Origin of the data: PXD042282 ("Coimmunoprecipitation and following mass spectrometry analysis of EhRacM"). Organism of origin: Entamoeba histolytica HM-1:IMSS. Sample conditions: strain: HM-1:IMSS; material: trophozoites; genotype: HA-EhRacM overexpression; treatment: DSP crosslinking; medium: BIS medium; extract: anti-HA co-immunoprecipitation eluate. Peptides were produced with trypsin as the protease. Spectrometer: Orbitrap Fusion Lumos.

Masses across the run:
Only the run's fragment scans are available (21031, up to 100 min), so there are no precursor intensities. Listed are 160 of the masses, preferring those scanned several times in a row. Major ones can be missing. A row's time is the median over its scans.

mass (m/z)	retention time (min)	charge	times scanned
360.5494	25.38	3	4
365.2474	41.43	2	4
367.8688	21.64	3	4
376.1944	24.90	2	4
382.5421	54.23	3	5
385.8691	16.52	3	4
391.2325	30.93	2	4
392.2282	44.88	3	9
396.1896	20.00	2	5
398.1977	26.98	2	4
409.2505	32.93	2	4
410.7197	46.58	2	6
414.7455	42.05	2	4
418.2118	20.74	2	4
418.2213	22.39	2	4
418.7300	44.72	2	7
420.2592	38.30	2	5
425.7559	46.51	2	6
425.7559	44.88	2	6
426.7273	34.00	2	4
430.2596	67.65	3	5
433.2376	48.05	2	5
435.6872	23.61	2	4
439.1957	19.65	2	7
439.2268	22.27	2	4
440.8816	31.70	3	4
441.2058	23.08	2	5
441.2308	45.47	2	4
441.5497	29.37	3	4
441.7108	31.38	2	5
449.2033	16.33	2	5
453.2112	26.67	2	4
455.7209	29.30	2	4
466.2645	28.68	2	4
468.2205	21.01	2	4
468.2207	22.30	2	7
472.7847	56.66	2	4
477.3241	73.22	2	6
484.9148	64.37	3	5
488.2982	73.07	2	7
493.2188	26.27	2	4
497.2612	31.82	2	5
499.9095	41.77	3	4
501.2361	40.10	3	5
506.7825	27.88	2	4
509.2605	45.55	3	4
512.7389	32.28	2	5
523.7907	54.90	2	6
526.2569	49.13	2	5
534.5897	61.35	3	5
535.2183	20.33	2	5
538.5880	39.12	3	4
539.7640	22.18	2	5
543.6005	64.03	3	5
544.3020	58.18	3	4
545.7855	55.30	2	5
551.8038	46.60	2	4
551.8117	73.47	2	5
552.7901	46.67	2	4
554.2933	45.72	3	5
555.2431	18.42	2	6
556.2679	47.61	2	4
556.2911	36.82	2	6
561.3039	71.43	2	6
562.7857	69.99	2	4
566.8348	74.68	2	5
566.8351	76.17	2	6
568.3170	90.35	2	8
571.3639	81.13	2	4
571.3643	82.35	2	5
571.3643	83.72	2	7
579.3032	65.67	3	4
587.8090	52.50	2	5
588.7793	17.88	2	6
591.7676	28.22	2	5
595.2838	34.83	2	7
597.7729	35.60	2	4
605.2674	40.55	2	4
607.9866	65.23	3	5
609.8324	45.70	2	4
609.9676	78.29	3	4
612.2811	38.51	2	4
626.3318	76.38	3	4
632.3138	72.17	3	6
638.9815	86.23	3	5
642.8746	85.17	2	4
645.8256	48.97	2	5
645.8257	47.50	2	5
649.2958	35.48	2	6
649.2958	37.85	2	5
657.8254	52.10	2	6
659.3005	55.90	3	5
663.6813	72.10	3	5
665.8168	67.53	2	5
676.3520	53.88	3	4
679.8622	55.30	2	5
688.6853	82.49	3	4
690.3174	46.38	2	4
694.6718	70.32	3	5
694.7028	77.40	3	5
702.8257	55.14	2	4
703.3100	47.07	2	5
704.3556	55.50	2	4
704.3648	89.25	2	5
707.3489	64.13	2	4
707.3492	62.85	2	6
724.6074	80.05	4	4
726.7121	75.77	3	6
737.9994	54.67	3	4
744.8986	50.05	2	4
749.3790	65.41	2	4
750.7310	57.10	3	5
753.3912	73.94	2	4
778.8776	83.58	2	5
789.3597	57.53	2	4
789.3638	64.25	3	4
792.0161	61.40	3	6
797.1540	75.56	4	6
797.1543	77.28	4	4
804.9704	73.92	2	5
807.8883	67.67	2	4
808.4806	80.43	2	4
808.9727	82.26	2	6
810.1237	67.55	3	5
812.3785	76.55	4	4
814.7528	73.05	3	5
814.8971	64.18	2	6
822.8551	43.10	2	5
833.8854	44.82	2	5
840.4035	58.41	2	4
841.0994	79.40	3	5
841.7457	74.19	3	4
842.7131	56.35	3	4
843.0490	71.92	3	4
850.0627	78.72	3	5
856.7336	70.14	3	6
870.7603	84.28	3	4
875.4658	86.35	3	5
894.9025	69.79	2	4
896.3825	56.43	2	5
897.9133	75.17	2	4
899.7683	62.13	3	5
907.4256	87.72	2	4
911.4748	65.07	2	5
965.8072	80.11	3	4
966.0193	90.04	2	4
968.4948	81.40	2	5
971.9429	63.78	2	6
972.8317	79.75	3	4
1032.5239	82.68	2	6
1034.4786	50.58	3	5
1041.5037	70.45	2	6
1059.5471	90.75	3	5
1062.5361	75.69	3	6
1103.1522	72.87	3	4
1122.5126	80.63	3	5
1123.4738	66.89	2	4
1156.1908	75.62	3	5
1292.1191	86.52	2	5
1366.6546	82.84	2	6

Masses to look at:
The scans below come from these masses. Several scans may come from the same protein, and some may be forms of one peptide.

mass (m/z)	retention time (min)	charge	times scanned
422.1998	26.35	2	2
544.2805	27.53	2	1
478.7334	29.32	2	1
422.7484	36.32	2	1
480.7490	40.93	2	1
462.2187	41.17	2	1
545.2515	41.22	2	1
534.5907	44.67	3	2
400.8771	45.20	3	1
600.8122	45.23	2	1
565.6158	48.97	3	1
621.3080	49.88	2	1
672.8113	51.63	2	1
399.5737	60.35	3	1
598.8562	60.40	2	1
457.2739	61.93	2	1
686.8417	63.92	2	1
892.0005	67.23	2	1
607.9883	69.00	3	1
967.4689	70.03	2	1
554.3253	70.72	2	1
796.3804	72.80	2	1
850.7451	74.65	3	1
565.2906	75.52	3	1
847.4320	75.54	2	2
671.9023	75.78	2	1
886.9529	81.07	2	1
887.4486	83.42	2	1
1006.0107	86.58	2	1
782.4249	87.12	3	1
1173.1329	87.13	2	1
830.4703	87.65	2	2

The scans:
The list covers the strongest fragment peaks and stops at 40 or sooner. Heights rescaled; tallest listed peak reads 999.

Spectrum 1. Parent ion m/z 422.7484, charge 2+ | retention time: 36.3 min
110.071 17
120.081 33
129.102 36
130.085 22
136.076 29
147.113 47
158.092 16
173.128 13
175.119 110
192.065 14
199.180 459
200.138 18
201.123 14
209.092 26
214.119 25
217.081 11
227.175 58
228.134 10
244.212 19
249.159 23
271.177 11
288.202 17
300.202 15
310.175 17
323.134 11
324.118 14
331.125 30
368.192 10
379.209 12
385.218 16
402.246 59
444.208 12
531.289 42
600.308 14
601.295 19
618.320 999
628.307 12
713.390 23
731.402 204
Ions assigned: y1 175.12; y2 288.20; y3 402.25; y4 531.29; y5 618.32; y6 731.40; b2 227.18; y1-NH3 158.09; y2-NH3 271.18; y3-NH3 385.22; y5-H2O 600.31; y5-NH3 601.30; y6-H2O 713.39; a2 199.18; int. IS-CO 173.13; int. NL-CO 200.14; int. IS 201.12; int. SE 217.08; int. NL 228.13; int. SEN 331.13; int. ISEN 444.21
First choice: IISENLR (99%)

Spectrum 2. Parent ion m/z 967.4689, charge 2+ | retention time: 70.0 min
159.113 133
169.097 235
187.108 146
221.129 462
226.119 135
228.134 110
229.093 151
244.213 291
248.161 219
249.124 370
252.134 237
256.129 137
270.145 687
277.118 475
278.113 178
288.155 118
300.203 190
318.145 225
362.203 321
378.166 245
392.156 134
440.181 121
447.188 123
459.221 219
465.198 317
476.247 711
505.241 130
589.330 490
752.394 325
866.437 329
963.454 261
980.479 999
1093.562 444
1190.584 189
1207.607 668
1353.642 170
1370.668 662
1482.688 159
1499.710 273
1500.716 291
Ions assigned: y2 248.16; y3 362.20; y4 476.25; y5 589.33; y6 752.39; y7 866.44; y8 980.48; y9 1093.56; y10 1207.61; y11 1370.67; y12 1499.71; b2 187.11; b3 288.16; y4-NH3 459.22; y8-NH3 963.45; y10-NH3 1190.58; y11-NH3 1353.64; y12-NH3 1482.69; b2-H2O 169.10; b3-H2O 270.15; a2 159.11; int. TF-CO 221.13; int. NI 228.13; int. NN 229.09; int. TF 249.12; int. FE 277.12; int. YN 278.11; int. TFE 378.17; int. NNY 392.16; int. FEY 440.18; int. STFE 465.20; int. YNIN 505.24; y12 iso1 1500.72
First choice: VSTFEYNINNYLNNTK (99%)

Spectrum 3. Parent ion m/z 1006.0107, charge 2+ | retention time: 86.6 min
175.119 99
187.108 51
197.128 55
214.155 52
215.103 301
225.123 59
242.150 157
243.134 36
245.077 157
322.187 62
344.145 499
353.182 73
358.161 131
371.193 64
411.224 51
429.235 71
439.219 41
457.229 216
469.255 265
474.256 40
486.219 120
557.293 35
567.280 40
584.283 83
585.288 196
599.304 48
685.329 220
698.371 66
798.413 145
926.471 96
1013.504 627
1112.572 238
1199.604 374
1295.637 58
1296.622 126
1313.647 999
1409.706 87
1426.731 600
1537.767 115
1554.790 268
Ions assigned: y1 175.12; y2 322.19; y3 469.26; y4 584.28; y5 685.33; y6 798.41; y7 926.47; y8 1013.50; y9 1112.57; y10 1199.60; y11 1313.65; y12 1426.73; y13 1554.79; b2 215.10; b3 344.15; b4 457.23; b5 585.29; b6 698.37; y11-H2O 1295.64; y11-NH3 1296.62; y13-NH3 1537.77; b4-H2O 439.22; b5-H2O 567.28; a2 187.11; a4 429.24; a5 557.29; int. LQ-CO 214.16; int. EL-H2O 225.12; int. LQ 242.15; int. EL 243.13; int. DE 245.08; int. ELQ-H2O 353.18; int. DEL 358.16; int. ELQ 371.19; int. DELQ 486.22
First choice: VDELQINSVSQITDFFR (99%)

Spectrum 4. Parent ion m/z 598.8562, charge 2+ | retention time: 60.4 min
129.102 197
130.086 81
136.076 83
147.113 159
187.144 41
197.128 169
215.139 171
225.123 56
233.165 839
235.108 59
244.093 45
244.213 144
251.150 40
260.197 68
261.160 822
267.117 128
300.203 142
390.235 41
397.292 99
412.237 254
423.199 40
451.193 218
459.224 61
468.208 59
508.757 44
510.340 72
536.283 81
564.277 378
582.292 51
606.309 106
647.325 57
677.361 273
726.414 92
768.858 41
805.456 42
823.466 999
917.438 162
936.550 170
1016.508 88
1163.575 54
Ions assigned: y1 147.11; y2 260.20; y4 510.34; y6 726.41; y7 823.47; y7^2+ 412.24; y8 936.55; b2 261.16; y1-H2O 129.10; y1-NH3 130.09; y7-H2O 805.46; a2 233.17; int. HI 251.15; int. PSEH 451.19; int. PSEHI 564.28; int. PSEHII 677.36
First choice: FLIPSEHIIK (99%)

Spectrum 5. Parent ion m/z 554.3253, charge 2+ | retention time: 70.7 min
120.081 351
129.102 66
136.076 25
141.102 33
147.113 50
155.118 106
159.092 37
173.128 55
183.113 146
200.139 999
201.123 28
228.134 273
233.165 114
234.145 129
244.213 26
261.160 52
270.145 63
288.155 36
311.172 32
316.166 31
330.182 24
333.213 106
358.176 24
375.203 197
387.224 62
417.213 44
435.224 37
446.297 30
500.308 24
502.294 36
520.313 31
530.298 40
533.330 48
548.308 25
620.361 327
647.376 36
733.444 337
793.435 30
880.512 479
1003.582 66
Ions assigned: y1 147.11; y2 234.15; y3 333.21; y4 446.30; y5 533.33; y6 620.36; y7 733.44; y8 880.51; b2 228.13; b3 375.20; y1-H2O 129.10; b3-NH3 358.18; a2 200.14; int. IS-CO 173.13; int. IS-H2O 183.11; int. IS 201.12; int. LF-CO 233.17; int. LF 261.16; int. ISS-H2O 270.15; int. ISS 288.16; int. SSLV 387.22; int. FISS 435.22; imm(F) 120.08
First choice: NLFISSLVSK (99%)

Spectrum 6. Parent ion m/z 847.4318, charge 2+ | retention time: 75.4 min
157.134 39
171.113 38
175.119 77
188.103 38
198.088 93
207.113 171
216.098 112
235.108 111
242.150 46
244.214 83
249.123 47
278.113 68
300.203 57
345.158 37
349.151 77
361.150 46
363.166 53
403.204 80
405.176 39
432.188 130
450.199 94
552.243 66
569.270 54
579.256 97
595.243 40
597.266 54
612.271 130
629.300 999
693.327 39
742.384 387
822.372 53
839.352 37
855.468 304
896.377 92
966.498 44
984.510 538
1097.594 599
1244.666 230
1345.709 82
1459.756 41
Ions assigned: y1 175.12; y3 403.20; y5 629.30; y6 742.38; y7 855.47; y8 984.51; y9 1097.59; y10 1244.67; y11 1345.71; y12 1459.76; b2 235.11; b3 349.15; b4 450.20; b5 597.27; y5-NH3 612.27; y8-H2O 966.50; b4-H2O 432.19; b5-H2O 579.26; b6-NH3 693.33; b7-NH3 822.37; a2 207.11; a5 569.27; int. NT-CO 188.10; int. NT-H2O 198.09; int. NT 216.10; int. TF 249.12; int. YN 278.11; int. NTF-H2O 345.16; int. NTF 363.17
First choice: AYNTFIELLPENNR (99%)

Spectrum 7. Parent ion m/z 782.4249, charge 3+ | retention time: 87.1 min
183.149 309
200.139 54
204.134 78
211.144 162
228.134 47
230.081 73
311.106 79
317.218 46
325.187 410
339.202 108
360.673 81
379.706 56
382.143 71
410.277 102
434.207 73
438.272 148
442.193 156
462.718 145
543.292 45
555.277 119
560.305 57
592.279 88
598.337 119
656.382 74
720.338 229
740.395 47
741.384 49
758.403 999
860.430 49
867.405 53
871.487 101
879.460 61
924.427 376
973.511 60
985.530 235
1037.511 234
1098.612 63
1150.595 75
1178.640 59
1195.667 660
Ions assigned: y2 204.13; y3 317.22; y5 560.31; y7 758.40; y7^2+ 379.71; y8 871.49; y9 985.53; y10 1098.61; y11 1195.67; y11^2+ 598.34; b2 311.11; b3 382.14; b5 592.28; b6 720.34; b7 867.41; b8 924.43; b9 1037.51; b10 1150.60; y7-H2O 740.40; y7-NH3 741.38; y11-NH3 1178.64; b8-CH4SO 860.43; b9-CH4SO 973.51; int. PL-CO 183.15; int. IN-CO 200.14; int. PL 211.14; int. IN 228.13; int. PIN 325.19; int. PLQ 339.20; int. IPIN 438.27; int. PTNE 442.19; int. PLQFG 543.29; int. PTNEI 555.28
First choice: YM(+15.99)APLQFGIIPINIPTNEIGK (99%)

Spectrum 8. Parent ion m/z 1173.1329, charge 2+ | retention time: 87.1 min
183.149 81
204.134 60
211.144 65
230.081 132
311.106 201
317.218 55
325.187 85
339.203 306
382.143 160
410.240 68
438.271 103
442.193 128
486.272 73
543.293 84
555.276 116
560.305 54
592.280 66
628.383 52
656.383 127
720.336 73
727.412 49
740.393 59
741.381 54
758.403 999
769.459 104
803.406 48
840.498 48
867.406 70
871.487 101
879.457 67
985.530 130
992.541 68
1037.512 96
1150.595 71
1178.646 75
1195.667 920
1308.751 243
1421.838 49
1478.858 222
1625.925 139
The same neutral mass as scan 7, at another charge and at about the same time. The peaks in common include that scan's b10, y2, y3, y5, y7, y8, y9 and y11.
Ions assigned: y2 204.13; y3 317.22; y5 560.31; y7 758.40; y8 871.49; y9 985.53; y11 1195.67; y12 1308.75; y13 1421.84; y14 1478.86; y15 1625.93; b2 311.11; b3 382.14; b5 592.28; b6 720.34; b7 867.41; b9 1037.51; b10 1150.60; y7-H2O 740.39; y7-NH3 741.38; y11-NH3 1178.65; b7-CH4SO 803.41; int. PL-CO 183.15; int. PL 211.14; int. PIN 325.19; int. PLQ 339.20; int. APLQ 410.24; int. IPIN 438.27; int. PTNE 442.19; int. PLQF 486.27; int. PLQFG 543.29; int. PTNEI 555.28
First choice: YM(+15.99)APLQFGIIPINIPTNEIGK (99%)

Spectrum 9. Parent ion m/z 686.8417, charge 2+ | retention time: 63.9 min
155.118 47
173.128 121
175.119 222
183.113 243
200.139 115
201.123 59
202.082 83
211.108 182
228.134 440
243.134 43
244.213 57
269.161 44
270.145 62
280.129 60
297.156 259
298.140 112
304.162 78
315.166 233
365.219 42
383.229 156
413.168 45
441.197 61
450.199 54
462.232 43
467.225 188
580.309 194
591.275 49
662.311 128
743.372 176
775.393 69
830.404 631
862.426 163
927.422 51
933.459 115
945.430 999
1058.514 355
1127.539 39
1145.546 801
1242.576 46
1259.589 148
Ions assigned: y1 175.12; y2 304.16; y3 467.23; y4 580.31; y5 743.37; y6 830.40; y7 945.43; y8 1058.51; y9 1145.55; y10 1259.59; b2 228.13; b3 315.17; y3-NH3 450.20; y7-H2O 927.42; y9-H2O 1127.54; b2-NH3 211.11; b3-H2O 297.16; b3-NH3 298.14; a2 200.14; int. SL-CO 173.13; int. SL-H2O 183.11; int. SL 201.12; int. NS 202.08
First choice: LNSLDSYLYER (99%)

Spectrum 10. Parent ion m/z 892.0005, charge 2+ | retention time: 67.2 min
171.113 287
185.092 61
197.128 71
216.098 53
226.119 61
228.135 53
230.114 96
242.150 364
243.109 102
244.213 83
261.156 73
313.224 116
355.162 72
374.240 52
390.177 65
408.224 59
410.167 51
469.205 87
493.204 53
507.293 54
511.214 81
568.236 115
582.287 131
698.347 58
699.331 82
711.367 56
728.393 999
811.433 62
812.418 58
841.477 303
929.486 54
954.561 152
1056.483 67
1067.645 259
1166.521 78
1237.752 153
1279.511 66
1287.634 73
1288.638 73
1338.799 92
Ions assigned: y3 374.24; y6 728.39; y7 841.48; y8 954.56; y9 1067.65; y11 1237.75; y12 1338.80; b2 230.11; y6-NH3 711.37; b7-H2O 698.35; b7-NH3 699.33; b8-H2O 811.43; b8-NH3 812.42; int. GI 171.11; int. TN 216.10; int. PQ 226.12; int. NI 228.14; int. PQE 355.16; int. PQEN 469.21; int. PQENI 582.29
First choice: QTNTTGILIIPQENIK (99%)

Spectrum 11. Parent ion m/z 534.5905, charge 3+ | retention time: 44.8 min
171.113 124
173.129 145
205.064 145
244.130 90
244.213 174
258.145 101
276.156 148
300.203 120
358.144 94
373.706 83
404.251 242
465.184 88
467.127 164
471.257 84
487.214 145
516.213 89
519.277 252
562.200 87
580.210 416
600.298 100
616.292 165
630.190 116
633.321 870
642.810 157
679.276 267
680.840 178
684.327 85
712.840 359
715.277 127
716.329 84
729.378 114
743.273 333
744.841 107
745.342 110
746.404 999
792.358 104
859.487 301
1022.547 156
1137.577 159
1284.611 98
Ions assigned: y2 276.16; y3 404.25; y4 519.28; y5 633.32; y6 746.40; y6^2+ 373.71; y7 859.49; y8 1022.55; y9 1137.58; y10 1284.61; y10^2+ 642.81; y11^2+ 716.33; y12^2+ 744.84; b2 171.11; b4 465.18; b5 580.21; b6 743.27; y2-H2O 258.15; y5-NH3 616.29; y6-NH3 729.38; y11-CH4SO^2+ 684.33; y12-CH4SO^2+ 712.84; b5-CH4SO 516.21; b5-H2O 562.20; b6-CH4SO 679.28; b7-CH4SO 792.36; a6 715.28; int. GM(+15.99) 205.06; int. DK 244.13; int. GM(+15.99)M(+15.99)D 467.13; int. LNDK 471.26; int. NDKE 487.21; y12^2+ iso1 745.34
First choice: IGM(+15.99)M(+15.99)DYLLNDKEK (99%)

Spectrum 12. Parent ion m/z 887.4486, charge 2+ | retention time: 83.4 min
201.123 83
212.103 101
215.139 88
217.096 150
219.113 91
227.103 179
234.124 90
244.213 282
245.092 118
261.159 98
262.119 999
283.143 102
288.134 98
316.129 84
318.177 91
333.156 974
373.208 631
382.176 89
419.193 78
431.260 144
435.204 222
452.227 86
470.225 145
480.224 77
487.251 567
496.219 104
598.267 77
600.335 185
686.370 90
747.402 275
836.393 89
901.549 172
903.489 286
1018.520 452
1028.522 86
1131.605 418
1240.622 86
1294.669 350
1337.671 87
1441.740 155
Ions assigned: y3 373.21; y4 487.25; y5 600.34; y6 747.40; y8 903.49; y9 1018.52; y10 1131.61; y11 1294.67; y12 1441.74; b2 262.12; b3 333.16; b4 480.22; y4-NH3 470.23; b2-NH3 245.09; b3-NH3 316.13; a2 234.12; a4 452.23; int. NP 212.10; int. AF 219.11; int. PE 227.10; int. FI 261.16; int. AFY 382.18; int. N(+0.98)GVF 419.19; int. NAFY 496.22
First choice: FNAFYLN(+0.98)GVFINPEK (99%)

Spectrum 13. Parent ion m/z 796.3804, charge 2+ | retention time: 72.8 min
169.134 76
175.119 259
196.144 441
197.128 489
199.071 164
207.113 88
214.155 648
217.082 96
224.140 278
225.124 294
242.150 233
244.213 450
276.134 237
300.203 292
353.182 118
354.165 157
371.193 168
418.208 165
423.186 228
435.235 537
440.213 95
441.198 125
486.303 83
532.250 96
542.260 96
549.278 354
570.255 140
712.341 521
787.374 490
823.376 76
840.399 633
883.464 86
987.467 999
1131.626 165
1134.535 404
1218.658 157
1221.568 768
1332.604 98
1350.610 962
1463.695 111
Ions assigned: y1 175.12; y3 435.24; y4 549.28; y5 712.34; y6 840.40; y7 987.47; y8 1134.54; y9 1221.57; y10 1350.61; y11 1463.70; b2 242.15; b3 371.19; y3-NH3 418.21; y4-NH3 532.25; y6-NH3 823.38; y10-H2O 1332.60; b2-H2O 224.14; b2-NH3 225.12; b3-H2O 353.18; b3-NH3 354.17; b4-H2O 440.21; b4-NH3 441.20; a2 214.16; p-H2O^2+ 787.37; int. ES-H2O 199.07; int. ES 217.08; int. FQ 276.13
First choice: QLESFFQYNPYR (99%)

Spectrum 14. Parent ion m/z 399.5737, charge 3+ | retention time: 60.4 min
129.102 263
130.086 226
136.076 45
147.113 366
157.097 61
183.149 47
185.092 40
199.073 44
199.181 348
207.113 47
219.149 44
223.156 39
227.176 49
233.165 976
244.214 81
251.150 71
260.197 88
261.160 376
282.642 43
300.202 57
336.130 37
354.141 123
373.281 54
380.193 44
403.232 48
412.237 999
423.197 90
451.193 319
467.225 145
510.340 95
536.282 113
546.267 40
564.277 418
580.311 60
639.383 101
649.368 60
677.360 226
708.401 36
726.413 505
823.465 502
The same neutral mass as scan 4, in a different charge state and at about the same time. Recurring here: scan 4's b2, y1, y2, y4, y6, y7 and y7^2+.
Ions assigned: y1 147.11; y2 260.20; y3 373.28; y4 510.34; y5 639.38; y6 726.41; y7 823.47; y7^2+ 412.24; b2 261.16; y1-H2O 129.10; y1-NH3 130.09; y6-H2O 708.40; y7-H2O^2+ 403.23; a2 233.17; int. PS-CO 157.10; int. PS 185.09; int. LI-CO 199.18; int. HI-CO 223.16; int. LI 227.18; int. HI 251.15; int. SEH-H2O 336.13; int. SEH 354.14; int. EHI 380.19; int. PSEH 451.19; int. SEHI 467.23; int. PSEHI 564.28; int. PSEHII 677.36
First choice: FLIPSEHIIK (99%)

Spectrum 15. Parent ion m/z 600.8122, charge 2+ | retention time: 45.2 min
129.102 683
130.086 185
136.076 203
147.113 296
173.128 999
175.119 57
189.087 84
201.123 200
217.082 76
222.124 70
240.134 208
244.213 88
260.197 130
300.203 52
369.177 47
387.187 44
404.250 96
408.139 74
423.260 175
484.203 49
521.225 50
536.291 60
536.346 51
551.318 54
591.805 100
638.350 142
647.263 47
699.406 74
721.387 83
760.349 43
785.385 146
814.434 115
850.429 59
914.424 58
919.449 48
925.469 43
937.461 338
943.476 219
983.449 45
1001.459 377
Ions assigned: y1 147.11; y2 260.20; y3 423.26; y4 536.35; y5 699.41; y6 814.43; y7 943.48; y8^2+ 536.29; b3 387.19; y1-H2O 129.10; y1-NH3 130.09; y7-H2O 925.47; b2-H2O 240.13; b3-H2O 369.18; b4-H2O 484.20; b5-H2O 647.26; b6-H2O 760.35; p-H2O^2+ 591.81; int. EDY 408.14; int. EDYI 521.23; imm(Y) 136.08
First choice: EKEDYIYLK (99%)
Probably mixed in: SISEM(+15.99)SFGTVK, 2+, precursor 601.29. Ions: b2 201.12; y4 404.25; y5 551.32; y6 638.35; y7 785.39; y8 914.42; y9 1001.46

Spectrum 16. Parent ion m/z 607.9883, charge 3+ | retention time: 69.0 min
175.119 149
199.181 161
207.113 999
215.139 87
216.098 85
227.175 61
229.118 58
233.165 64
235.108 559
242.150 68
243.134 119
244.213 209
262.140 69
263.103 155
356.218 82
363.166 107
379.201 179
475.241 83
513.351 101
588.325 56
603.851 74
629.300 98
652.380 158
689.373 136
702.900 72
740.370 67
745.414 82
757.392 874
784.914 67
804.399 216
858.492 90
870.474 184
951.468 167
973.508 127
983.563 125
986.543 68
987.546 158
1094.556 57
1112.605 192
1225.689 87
Compared with scan 6, the neutral mass is about 128.09 Da heavier. Recurring here: that scan's b2. Shifted by that mass: scan 6's y5 to 757.39 (y6 here), y6 to 870.47 (y7 here), y7 to 983.56 (y8 here), y8 to 1112.61 (y9 here), y9 to 1225.69 (y10 here).
Ions assigned: y6 757.39; y6^2+ 379.20; y7 870.47; y8 983.56; y9 1112.61; y10 1225.69; b2 235.11; y6-NH3 740.37; a2 207.11; int. LL-CO 199.18; int. IE-CO 215.14; int. NT 216.10; int. LL 227.18; int. IE 243.13; int. IEL 356.22; int. NTF 363.17
First choice: AYNTFIELLPENNRK (90%)
Probably mixed in: DFFDTLYHR, 2+, precursor 607.29. Ions: y1 175.12; b2 263.10; y3 475.24; y4 588.33; y5 689.37; y6 804.40; y7 951.47

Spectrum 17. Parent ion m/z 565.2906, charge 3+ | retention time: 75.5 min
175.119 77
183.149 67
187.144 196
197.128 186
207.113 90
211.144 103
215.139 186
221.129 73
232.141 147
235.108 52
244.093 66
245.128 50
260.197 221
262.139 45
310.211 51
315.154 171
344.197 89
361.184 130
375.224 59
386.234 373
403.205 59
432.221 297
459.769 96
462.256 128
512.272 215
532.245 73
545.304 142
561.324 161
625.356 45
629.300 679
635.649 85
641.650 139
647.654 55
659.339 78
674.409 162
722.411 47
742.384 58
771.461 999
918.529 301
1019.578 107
Same neutral mass as scan 6, in a different charge state and at about the same time. The peaks in common include scan 6's b2, y1, y3, y5 and y6.
Ions assigned: y1 175.12; y3 403.21; y4 532.25; y5 629.30; y5^2+ 315.15; y6 742.38; b2 235.11; a2 207.11
First choice: AYNTFIELLPENNR (90%)

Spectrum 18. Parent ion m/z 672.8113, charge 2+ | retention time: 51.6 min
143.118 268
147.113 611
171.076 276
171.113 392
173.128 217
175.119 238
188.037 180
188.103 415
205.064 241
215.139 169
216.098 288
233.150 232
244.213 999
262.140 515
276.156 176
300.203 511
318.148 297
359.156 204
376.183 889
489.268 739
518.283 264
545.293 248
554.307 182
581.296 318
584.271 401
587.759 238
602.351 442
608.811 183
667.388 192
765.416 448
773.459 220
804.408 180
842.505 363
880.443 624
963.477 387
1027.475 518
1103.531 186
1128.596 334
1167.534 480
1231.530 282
Against scan 11, the neutral mass is about 257.14 Da lighter. Shared peaks include scan 11's b2. Moved by the same mass: scan 11's y3 to 147.11 (y1 here), y4 to 262.14 (y2 here), y5 to 376.18 (y3 here), y6 to 489.27 (y4 here), y7 to 602.35 (y5 here).
Ions assigned: y1 147.11; y2 262.14; y3 376.18; y4 489.27; y5 602.35; y6 765.42; y7 880.44; y8 1027.48; y9^2+ 587.76; y10 1231.53; b2 171.11; b3 318.15; y3-NH3 359.16; y8-CH4SO 963.48; y10-CH4SO 1167.53; a2 143.12; int. GM(+15.99) 205.06
First choice: IGM(+15.99)M(+15.99)DYLLNDK (99%)

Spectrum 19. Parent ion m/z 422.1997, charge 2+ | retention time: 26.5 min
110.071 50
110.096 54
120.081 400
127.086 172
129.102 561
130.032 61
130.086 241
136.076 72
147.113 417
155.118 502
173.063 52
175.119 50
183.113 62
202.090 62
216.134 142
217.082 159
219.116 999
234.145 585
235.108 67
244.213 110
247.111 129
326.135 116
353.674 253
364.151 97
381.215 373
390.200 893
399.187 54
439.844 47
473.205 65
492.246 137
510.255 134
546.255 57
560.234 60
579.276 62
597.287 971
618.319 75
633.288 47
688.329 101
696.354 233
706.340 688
Ions assigned: y1 147.11; y2 234.15; y3 381.22; y4 510.26; y5 597.29; y6 696.35; b2 247.11; y1-H2O 129.10; y1-NH3 130.09; y2-H2O 216.13; y4-H2O 492.25; y5-H2O 579.28; b2-CH4SO 183.11; b4-CH4SO 399.19; b5-CH4SO 546.26; b6-CH4SO 633.29; a2 219.12; p-CH4SO^2+ 390.20; int. SE 217.08; int. FS 235.11; int. SEF 364.15; imm(F) 120.08
First choice: M(+15.99)VSEFSK (99%)

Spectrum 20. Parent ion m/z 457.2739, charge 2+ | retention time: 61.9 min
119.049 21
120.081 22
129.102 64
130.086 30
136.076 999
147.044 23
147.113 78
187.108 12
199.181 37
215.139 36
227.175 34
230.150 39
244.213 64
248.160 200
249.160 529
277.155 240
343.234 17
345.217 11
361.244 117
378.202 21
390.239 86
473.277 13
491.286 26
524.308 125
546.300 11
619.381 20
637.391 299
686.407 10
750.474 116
Ions assigned: y1 147.11; y2 248.16; y3 361.24; y4 524.31; y5 637.39; y6 750.47; b2 277.16; b3 390.24; y1-H2O 129.10; y1-NH3 130.09; y2-H2O 230.15; y3-H2O 343.23; y5-H2O 619.38; a2 249.16; int. LL-CO 199.18; int. LT 215.14; int. LL 227.18; int. YLT 378.20; int. LYLT 491.29; imm(Y) 136.08
First choice: YLLYLTK (99%)

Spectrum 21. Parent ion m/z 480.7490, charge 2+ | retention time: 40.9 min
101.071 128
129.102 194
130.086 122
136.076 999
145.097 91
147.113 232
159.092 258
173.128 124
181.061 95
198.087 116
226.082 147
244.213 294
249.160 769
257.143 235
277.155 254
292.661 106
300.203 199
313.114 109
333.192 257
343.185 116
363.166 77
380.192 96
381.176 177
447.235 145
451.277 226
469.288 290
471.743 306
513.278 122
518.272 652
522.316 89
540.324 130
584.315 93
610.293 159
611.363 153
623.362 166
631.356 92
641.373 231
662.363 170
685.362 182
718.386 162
Ions assigned: y1 147.11; y2 333.19; y3 447.24; y4 518.27; y5 631.36; y6 718.39; y1-H2O 129.10; y1-NH3 130.09; b2-NH3 226.08; b3-NH3 313.11; b6-H2O 610.29; a1 101.07; p-H2O^2+ 471.74; imm(W) 159.09
First choice: QNSIANWK (99%)

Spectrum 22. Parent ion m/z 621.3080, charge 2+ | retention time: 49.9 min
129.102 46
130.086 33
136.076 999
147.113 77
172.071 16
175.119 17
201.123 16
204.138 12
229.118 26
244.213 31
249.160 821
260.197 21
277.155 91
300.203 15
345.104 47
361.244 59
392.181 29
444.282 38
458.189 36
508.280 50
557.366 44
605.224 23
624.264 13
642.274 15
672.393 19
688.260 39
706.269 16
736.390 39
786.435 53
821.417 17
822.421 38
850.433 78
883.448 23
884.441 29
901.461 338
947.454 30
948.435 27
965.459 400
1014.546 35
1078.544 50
Ions assigned: y1 147.11; y2 260.20; y3 361.24; y4 508.28; y6 736.39; y7 850.43; y8 965.46; y9 1078.54; b2 277.16; b3 392.18; y1-H2O 129.10; y1-NH3 130.09; y4-CH4SO 444.28; y5-CH4SO 557.37; y6-CH4SO 672.39; y7-CH4SO 786.44; y8-CH4SO 901.46; y8-H2O 947.45; y8-NH3 948.44; y9-CH4SO 1014.55; a2 249.16; int. ID-CO 201.12; int. ID 229.12; int. DND 345.10; int. IDND 458.19; imm(Y) 136.08
First choice: YIDNDLM(+15.99)TIK (99%)

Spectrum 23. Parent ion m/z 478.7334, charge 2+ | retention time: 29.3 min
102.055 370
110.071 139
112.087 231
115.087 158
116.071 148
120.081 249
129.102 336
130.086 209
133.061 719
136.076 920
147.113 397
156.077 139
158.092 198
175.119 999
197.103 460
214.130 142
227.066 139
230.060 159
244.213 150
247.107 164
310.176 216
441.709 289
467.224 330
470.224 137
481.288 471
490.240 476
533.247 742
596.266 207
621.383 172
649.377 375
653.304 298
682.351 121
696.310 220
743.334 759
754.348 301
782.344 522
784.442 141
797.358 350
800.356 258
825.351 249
Ions assigned: y1 175.12; y3 467.22; y4 596.27; y5 743.33; b2 214.13; b4 490.24; b5 653.30; b6 782.34; y1-NH3 158.09; y6-NH3^2+ 441.71; b2-NH3 197.10; a6 754.35; p-NH3^2+ 470.22; imm(E) 102.06; imm(R-NH3) 112.09; imm(F) 120.08; imm(Y) 136.08
First choice: GRFEYER (99%)

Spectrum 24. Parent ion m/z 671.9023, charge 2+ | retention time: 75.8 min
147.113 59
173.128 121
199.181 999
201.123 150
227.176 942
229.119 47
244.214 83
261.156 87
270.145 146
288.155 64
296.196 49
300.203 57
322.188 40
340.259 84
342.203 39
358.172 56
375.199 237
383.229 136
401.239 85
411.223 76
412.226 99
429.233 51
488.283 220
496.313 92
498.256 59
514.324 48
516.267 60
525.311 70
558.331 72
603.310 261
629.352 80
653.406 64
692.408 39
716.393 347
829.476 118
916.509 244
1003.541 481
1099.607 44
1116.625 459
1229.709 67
Ions assigned: y1 147.11; y2 261.16; y3 375.20; y4 488.28; y5 603.31; y6 716.39; y7 829.48; y8 916.51; y9 1003.54; y10 1116.63; y11 1229.71; b2 227.18; b3 340.26; b5 514.32; y3-NH3 358.17; y10-NH3 1099.61; b5-H2O 496.31; a2 199.18; int. LS-CO 173.13; int. LS 201.12; int. ID 229.12; int. LSS-H2O 270.15; int. LSS 288.16; int. IID 342.20; int. LLSS 401.24; int. SIID 429.23
First choice: ILLSSIIDINNK (99%)

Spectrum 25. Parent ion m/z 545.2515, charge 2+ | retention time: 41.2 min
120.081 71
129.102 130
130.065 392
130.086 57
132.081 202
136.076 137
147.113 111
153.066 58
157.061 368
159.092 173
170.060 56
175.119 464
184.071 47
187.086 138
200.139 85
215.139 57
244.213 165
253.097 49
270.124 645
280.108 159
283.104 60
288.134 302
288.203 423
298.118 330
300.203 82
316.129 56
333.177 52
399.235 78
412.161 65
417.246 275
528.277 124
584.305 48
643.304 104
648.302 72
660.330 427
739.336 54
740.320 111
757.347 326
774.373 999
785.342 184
Ions assigned: y1 175.12; y2 288.20; y3 417.25; y5 660.33; y6 774.37; b2 316.13; y3-H2O 399.24; y4-H2O 528.28; y5-NH3 643.30; y6-NH3 757.35; b2-H2O 298.12; b3-H2O 412.16; a2 288.13; imm(W) 159.09
First choice: EWNNEELR (99%)

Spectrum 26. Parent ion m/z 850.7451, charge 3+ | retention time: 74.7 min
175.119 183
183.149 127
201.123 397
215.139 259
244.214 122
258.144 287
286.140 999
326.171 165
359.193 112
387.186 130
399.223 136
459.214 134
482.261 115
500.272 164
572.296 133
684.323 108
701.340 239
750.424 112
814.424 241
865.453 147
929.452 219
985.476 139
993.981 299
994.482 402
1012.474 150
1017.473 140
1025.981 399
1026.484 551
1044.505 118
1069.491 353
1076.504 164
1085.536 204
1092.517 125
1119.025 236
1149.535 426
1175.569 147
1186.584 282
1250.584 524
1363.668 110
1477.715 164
Ions assigned: y1 175.12; y3 459.21; y4 572.30; y5 701.34; y6 814.42; y7 929.45; y8 1092.52; y9 1149.54; y10 1250.58; y11 1363.67; y12 1477.72; y17^2+ 1025.98; y18^2+ 1076.50; b3 286.14; b4 399.22; b5 500.27; y6-CH4SO 750.42; y7-CH4SO 865.45; y9-CH4SO 1085.54; y10-CH4SO 1186.58; y17-CH4SO^2+ 993.98; y17-NH3^2+ 1017.47; y18-CH4SO^2+ 1044.51; b5-H2O 482.26; a3 258.14; int. IT 215.14; int. PLD 326.17; y17-CH4SO^2+ iso1 994.48; y17^2+ iso1 1026.48
First choice: DGIITPLDTM(+15.99)NLTGYDIEIM(+15.99)HR (99%)

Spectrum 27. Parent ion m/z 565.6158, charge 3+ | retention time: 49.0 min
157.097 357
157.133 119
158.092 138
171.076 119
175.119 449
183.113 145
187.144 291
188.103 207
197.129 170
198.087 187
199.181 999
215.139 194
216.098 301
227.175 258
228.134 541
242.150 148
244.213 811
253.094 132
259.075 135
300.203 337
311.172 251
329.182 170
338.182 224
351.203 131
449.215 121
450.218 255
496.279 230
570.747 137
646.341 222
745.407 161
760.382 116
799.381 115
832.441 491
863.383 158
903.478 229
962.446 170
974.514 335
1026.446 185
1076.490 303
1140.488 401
Ions assigned: y3 351.20; y7 863.38; y8 1026.45; y9 1140.49; y9^2+ 570.75; b2 227.18; y7-CH4SO 799.38; y8-CH4SO 962.45; y9-CH4SO 1076.49; a2 199.18; int. LNT-H2O 311.17; int. LNT 329.18
First choice: ILNTINYM(+15.99)NNHGFK (90%)
Probably mixed in: GVAASVDAELAK, 2+, precursor 565.81. Ions: b2 157.10; b3 228.13; y6 646.34; y7 745.41; y8 832.44; y9 903.48; y10 974.51

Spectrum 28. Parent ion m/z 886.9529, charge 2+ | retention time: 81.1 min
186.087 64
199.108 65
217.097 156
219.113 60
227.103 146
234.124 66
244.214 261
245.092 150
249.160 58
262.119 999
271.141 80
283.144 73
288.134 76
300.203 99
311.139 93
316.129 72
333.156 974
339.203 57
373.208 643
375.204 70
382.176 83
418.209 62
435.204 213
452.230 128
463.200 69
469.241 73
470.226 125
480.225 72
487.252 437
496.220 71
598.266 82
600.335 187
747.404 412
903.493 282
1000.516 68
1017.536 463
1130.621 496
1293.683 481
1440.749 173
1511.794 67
Against scan 12, the neutral mass is about 0.99 Da lighter. Shared peaks include that scan's b2, b3, b4, y3, y4, y5, y6 and y8. Shifted by that mass: scan 12's y9 to 1017.54, y10 to 1130.62, y11 to 1293.68, y12 to 1440.75.
Ions assigned: y3 373.21; y4 487.25; y5 600.34; y6 747.40; y8 903.49; y9 1017.54; y10 1130.62; y11 1293.68; y12 1440.75; y13 1511.79; b2 262.12; b3 333.16; b4 480.23; y4-H2O 469.24; y4-NH3 470.23; y9-NH3 1000.52; b2-NH3 245.09; b3-NH3 316.13; b4-NH3 463.20; a2 234.12; a4 452.23; int. NA 186.09; int. PE-CO 199.11; int. AF 219.11; int. PE 227.10; int. NGV 271.14; int. FY-CO 283.14; int. FY 311.14; int. FIN 375.20; int. AFY 382.18; int. NGVF 418.21; int. NAFY 496.22
First choice: FNAFYLNGVFINPEK (99%)

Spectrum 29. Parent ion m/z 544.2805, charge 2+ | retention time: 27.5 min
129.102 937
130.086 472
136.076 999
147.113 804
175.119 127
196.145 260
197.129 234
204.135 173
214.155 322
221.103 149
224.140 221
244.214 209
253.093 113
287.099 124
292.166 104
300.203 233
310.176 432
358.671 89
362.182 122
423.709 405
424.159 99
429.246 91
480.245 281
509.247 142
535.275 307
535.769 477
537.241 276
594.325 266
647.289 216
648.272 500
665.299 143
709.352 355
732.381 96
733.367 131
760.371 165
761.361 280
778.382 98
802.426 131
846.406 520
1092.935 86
Ions assigned: y1 147.11; y2 310.18; y5 594.33; y6 709.35; y7 846.41; y7^2+ 423.71; b6 665.30; b7 778.38; y1-H2O 129.10; y1-NH3 130.09; y2-H2O 292.17; b2-H2O 224.14; b3-NH3 362.18; b6-H2O 647.29; b6-NH3 648.27; b7-H2O 760.37; b7-NH3 761.36; a2 214.16; p-H2O^2+ 535.28; p-NH3^2+ 535.77; int. HD 253.09; int. DGN 287.10; int. HDGN 424.16; imm(Y) 136.08
First choice: QLHDGNIYK (99%)

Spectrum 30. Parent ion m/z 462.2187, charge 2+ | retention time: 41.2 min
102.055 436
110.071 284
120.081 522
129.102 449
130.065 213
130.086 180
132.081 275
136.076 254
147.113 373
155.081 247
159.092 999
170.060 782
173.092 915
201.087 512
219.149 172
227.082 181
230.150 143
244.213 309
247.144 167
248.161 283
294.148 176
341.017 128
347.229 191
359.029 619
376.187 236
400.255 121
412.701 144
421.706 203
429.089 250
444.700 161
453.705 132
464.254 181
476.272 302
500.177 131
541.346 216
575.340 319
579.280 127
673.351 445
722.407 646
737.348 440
Ions assigned: y1 147.11; y2 294.15; y4 464.25; y5 579.28; y7 737.35; y1-H2O 129.10; y1-NH3 130.09; y2-CH4SO 230.15; y4-CH4SO 400.26; y7-CH4SO 673.35; p-NH3^2+ 453.71; imm(W) 159.09
First choice: WGTDGLM(+15.99)K (99%)

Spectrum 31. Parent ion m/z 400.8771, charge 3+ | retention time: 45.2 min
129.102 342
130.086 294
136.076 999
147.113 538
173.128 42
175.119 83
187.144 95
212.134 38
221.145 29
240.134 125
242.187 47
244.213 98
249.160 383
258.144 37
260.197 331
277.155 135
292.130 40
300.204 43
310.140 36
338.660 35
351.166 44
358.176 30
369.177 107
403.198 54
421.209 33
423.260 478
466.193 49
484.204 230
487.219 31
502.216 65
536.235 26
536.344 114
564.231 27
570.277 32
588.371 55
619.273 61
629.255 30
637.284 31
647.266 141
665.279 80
The same neutral mass as scan 15, in a different charge state and at about the same time. Shared peaks include that scan's y1, y2, y3 and y4.
Ions assigned: y1 147.11; y2 260.20; y3 423.26; y3^2+ 212.13; y4 536.34; b2 258.14; b4 502.22; b5 665.28; y1-H2O 129.10; y1-NH3 130.09; y2-H2O 242.19; b2-H2O 240.13; b3-H2O 369.18; b4-H2O 484.20; b5-H2O 647.27; a5 637.28; int. YI-CO 249.16; int. YI 277.16; int. KEDY 536.24; imm(Y) 136.08
First choice: EKEDYIYLK (99%)

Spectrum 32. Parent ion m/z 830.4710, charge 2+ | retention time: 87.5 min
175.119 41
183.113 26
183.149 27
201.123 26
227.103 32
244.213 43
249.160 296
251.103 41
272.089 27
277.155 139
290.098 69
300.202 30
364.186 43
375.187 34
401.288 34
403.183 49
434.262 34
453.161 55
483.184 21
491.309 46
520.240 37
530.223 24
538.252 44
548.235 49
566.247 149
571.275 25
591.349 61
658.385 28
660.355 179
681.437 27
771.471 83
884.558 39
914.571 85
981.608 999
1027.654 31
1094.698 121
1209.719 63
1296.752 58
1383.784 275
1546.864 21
Ions assigned: y1 175.12; y3 401.29; y5 658.39; y6 771.47; y7 884.56; y8 981.61; y8^2+ 491.31; y9 1094.70; y10 1209.72; y11 1296.75; y12 1383.78; y13 1546.86; b2 277.16; b3 364.19; b5 566.25; b5-H2O 548.24; a2 249.16; a5 538.25; int. YS 251.10; int. SSD-H2O 272.09; int. SSD 290.10; int. SSDI 403.18; int. YSSD 453.16
First choice: IYSSDIPILQELIR (99%)

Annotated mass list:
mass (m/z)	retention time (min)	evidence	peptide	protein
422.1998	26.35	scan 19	M(+15.99)VSEFSK	UDP-glucose:glycoprotein glucosyltransferase, putative (C4M0W6)
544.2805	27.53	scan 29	QLHDGNIYK	UDP-glucose:glycoprotein glucosyltransferase, putative (C4M0W6)
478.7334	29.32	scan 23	GRFEYER	UDP-glucose:glycoprotein glucosyltransferase, putative (C4M0W6)
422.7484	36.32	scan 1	IISENLR	UDP-glucose:glycoprotein glucosyltransferase, putative (C4M0W6)
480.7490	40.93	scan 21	QNSIANWK	UDP-glucose:glycoprotein glucosyltransferase, putative (C4M0W6)
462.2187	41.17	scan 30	WGTDGLM(+15.99)K	UDP-glucose:glycoprotein glucosyltransferase, putative (C4M0W6)
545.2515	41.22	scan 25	EWNNEELR	UDP-glucose:glycoprotein glucosyltransferase, putative (C4M0W6)
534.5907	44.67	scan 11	IGM(+15.99)M(+15.99)DYLLNDKEK	UDP-glucose:glycoprotein glucosyltransferase, putative (C4M0W6)
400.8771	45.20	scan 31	EKEDYIYLK	UDP-glucose:glycoprotein glucosyltransferase, putative (C4M0W6)
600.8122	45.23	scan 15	EKEDYIYLK	UDP-glucose:glycoprotein glucosyltransferase, putative (C4M0W6)
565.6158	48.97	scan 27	ILNTINYM(+15.99)NNHGFK	UDP-glucose:glycoprotein glucosyltransferase, putative (C4M0W6)
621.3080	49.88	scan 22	YIDNDLM(+15.99)TIK	UDP-glucose:glycoprotein glucosyltransferase, putative (C4M0W6)
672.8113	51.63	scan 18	IGM(+15.99)M(+15.99)DYLLNDK	UDP-glucose:glycoprotein glucosyltransferase, putative (C4M0W6)
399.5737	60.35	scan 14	FLIPSEHIIK	UDP-glucose:glycoprotein glucosyltransferase, putative (C4M0W6)
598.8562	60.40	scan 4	FLIPSEHIIK	UDP-glucose:glycoprotein glucosyltransferase, putative (C4M0W6)
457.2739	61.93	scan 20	YLLYLTK	UDP-glucose:glycoprotein glucosyltransferase, putative (C4M0W6)
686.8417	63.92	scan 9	LNSLDSYLYER	UDP-glucose:glycoprotein glucosyltransferase, putative (C4M0W6)
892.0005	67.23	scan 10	QTNTTGILIIPQENIK	UDP-glucose:glycoprotein glucosyltransferase, putative (C4M0W6)
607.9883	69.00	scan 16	AYNTFIELLPENNRK	UDP-glucose:glycoprotein glucosyltransferase, putative (C4M0W6)
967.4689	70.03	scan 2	VSTFEYNINNYLNNTK	UDP-glucose:glycoprotein glucosyltransferase, putative (C4M0W6)
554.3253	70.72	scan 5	NLFISSLVSK	UDP-glucose:glycoprotein glucosyltransferase, putative (C4M0W6)
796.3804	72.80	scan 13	QLESFFQYNPYR	UDP-glucose:glycoprotein glucosyltransferase, putative (C4M0W6)
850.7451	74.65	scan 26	DGIITPLDTM(+15.99)NLTGYDIEIM(+15.99)HR	UDP-glucose:glycoprotein glucosyltransferase, putative (C4M0W6)
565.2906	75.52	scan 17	AYNTFIELLPENNR	UDP-glucose:glycoprotein glucosyltransferase, putative (C4M0W6)
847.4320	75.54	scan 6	AYNTFIELLPENNR	UDP-glucose:glycoprotein glucosyltransferase, putative (C4M0W6)
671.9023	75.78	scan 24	ILLSSIIDINNK	UDP-glucose:glycoprotein glucosyltransferase, putative (C4M0W6)
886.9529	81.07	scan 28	FNAFYLNGVFINPEK	UDP-glucose:glycoprotein glucosyltransferase, putative (C4M0W6)
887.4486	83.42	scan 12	FNAFYLN(+0.98)GVFINPEK	UDP-glucose:glycoprotein glucosyltransferase, putative (C4M0W6)
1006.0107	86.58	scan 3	VDELQINSVSQITDFFR	UDP-glucose:glycoprotein glucosyltransferase, putative (C4M0W6)
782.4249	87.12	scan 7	YM(+15.99)APLQFGIIPINIPTNEIGK	UDP-glucose:glycoprotein glucosyltransferase, putative (C4M0W6)
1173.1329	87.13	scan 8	YM(+15.99)APLQFGIIPINIPTNEIGK	UDP-glucose:glycoprotein glucosyltransferase, putative (C4M0W6)
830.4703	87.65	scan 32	IYSSDIPILQELIR	UDP-glucose:glycoprotein glucosyltransferase, putative (C4M0W6)

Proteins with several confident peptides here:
- Scans 1, 2, 3, 4, 5, 6, 7, 8, 9, 10, 11, 12, 13, 14, 15, 16, 17, 18, 19, 20, 21, 22, 23, 24, 25, 26, 27, 28, 29, 30, 31 and 32: 27 peptides of UDP-glucose:glycoprotein glucosyltransferase, putative (EHI_015280, C4M0W6). These scans cover residues 65-79, 122-151, 183-204, 215-244, 274-280, 326-335, 343-363, 367-378, 416-456, 461-477, 484-549, 552-560 and 571-588 of its 1281 residues.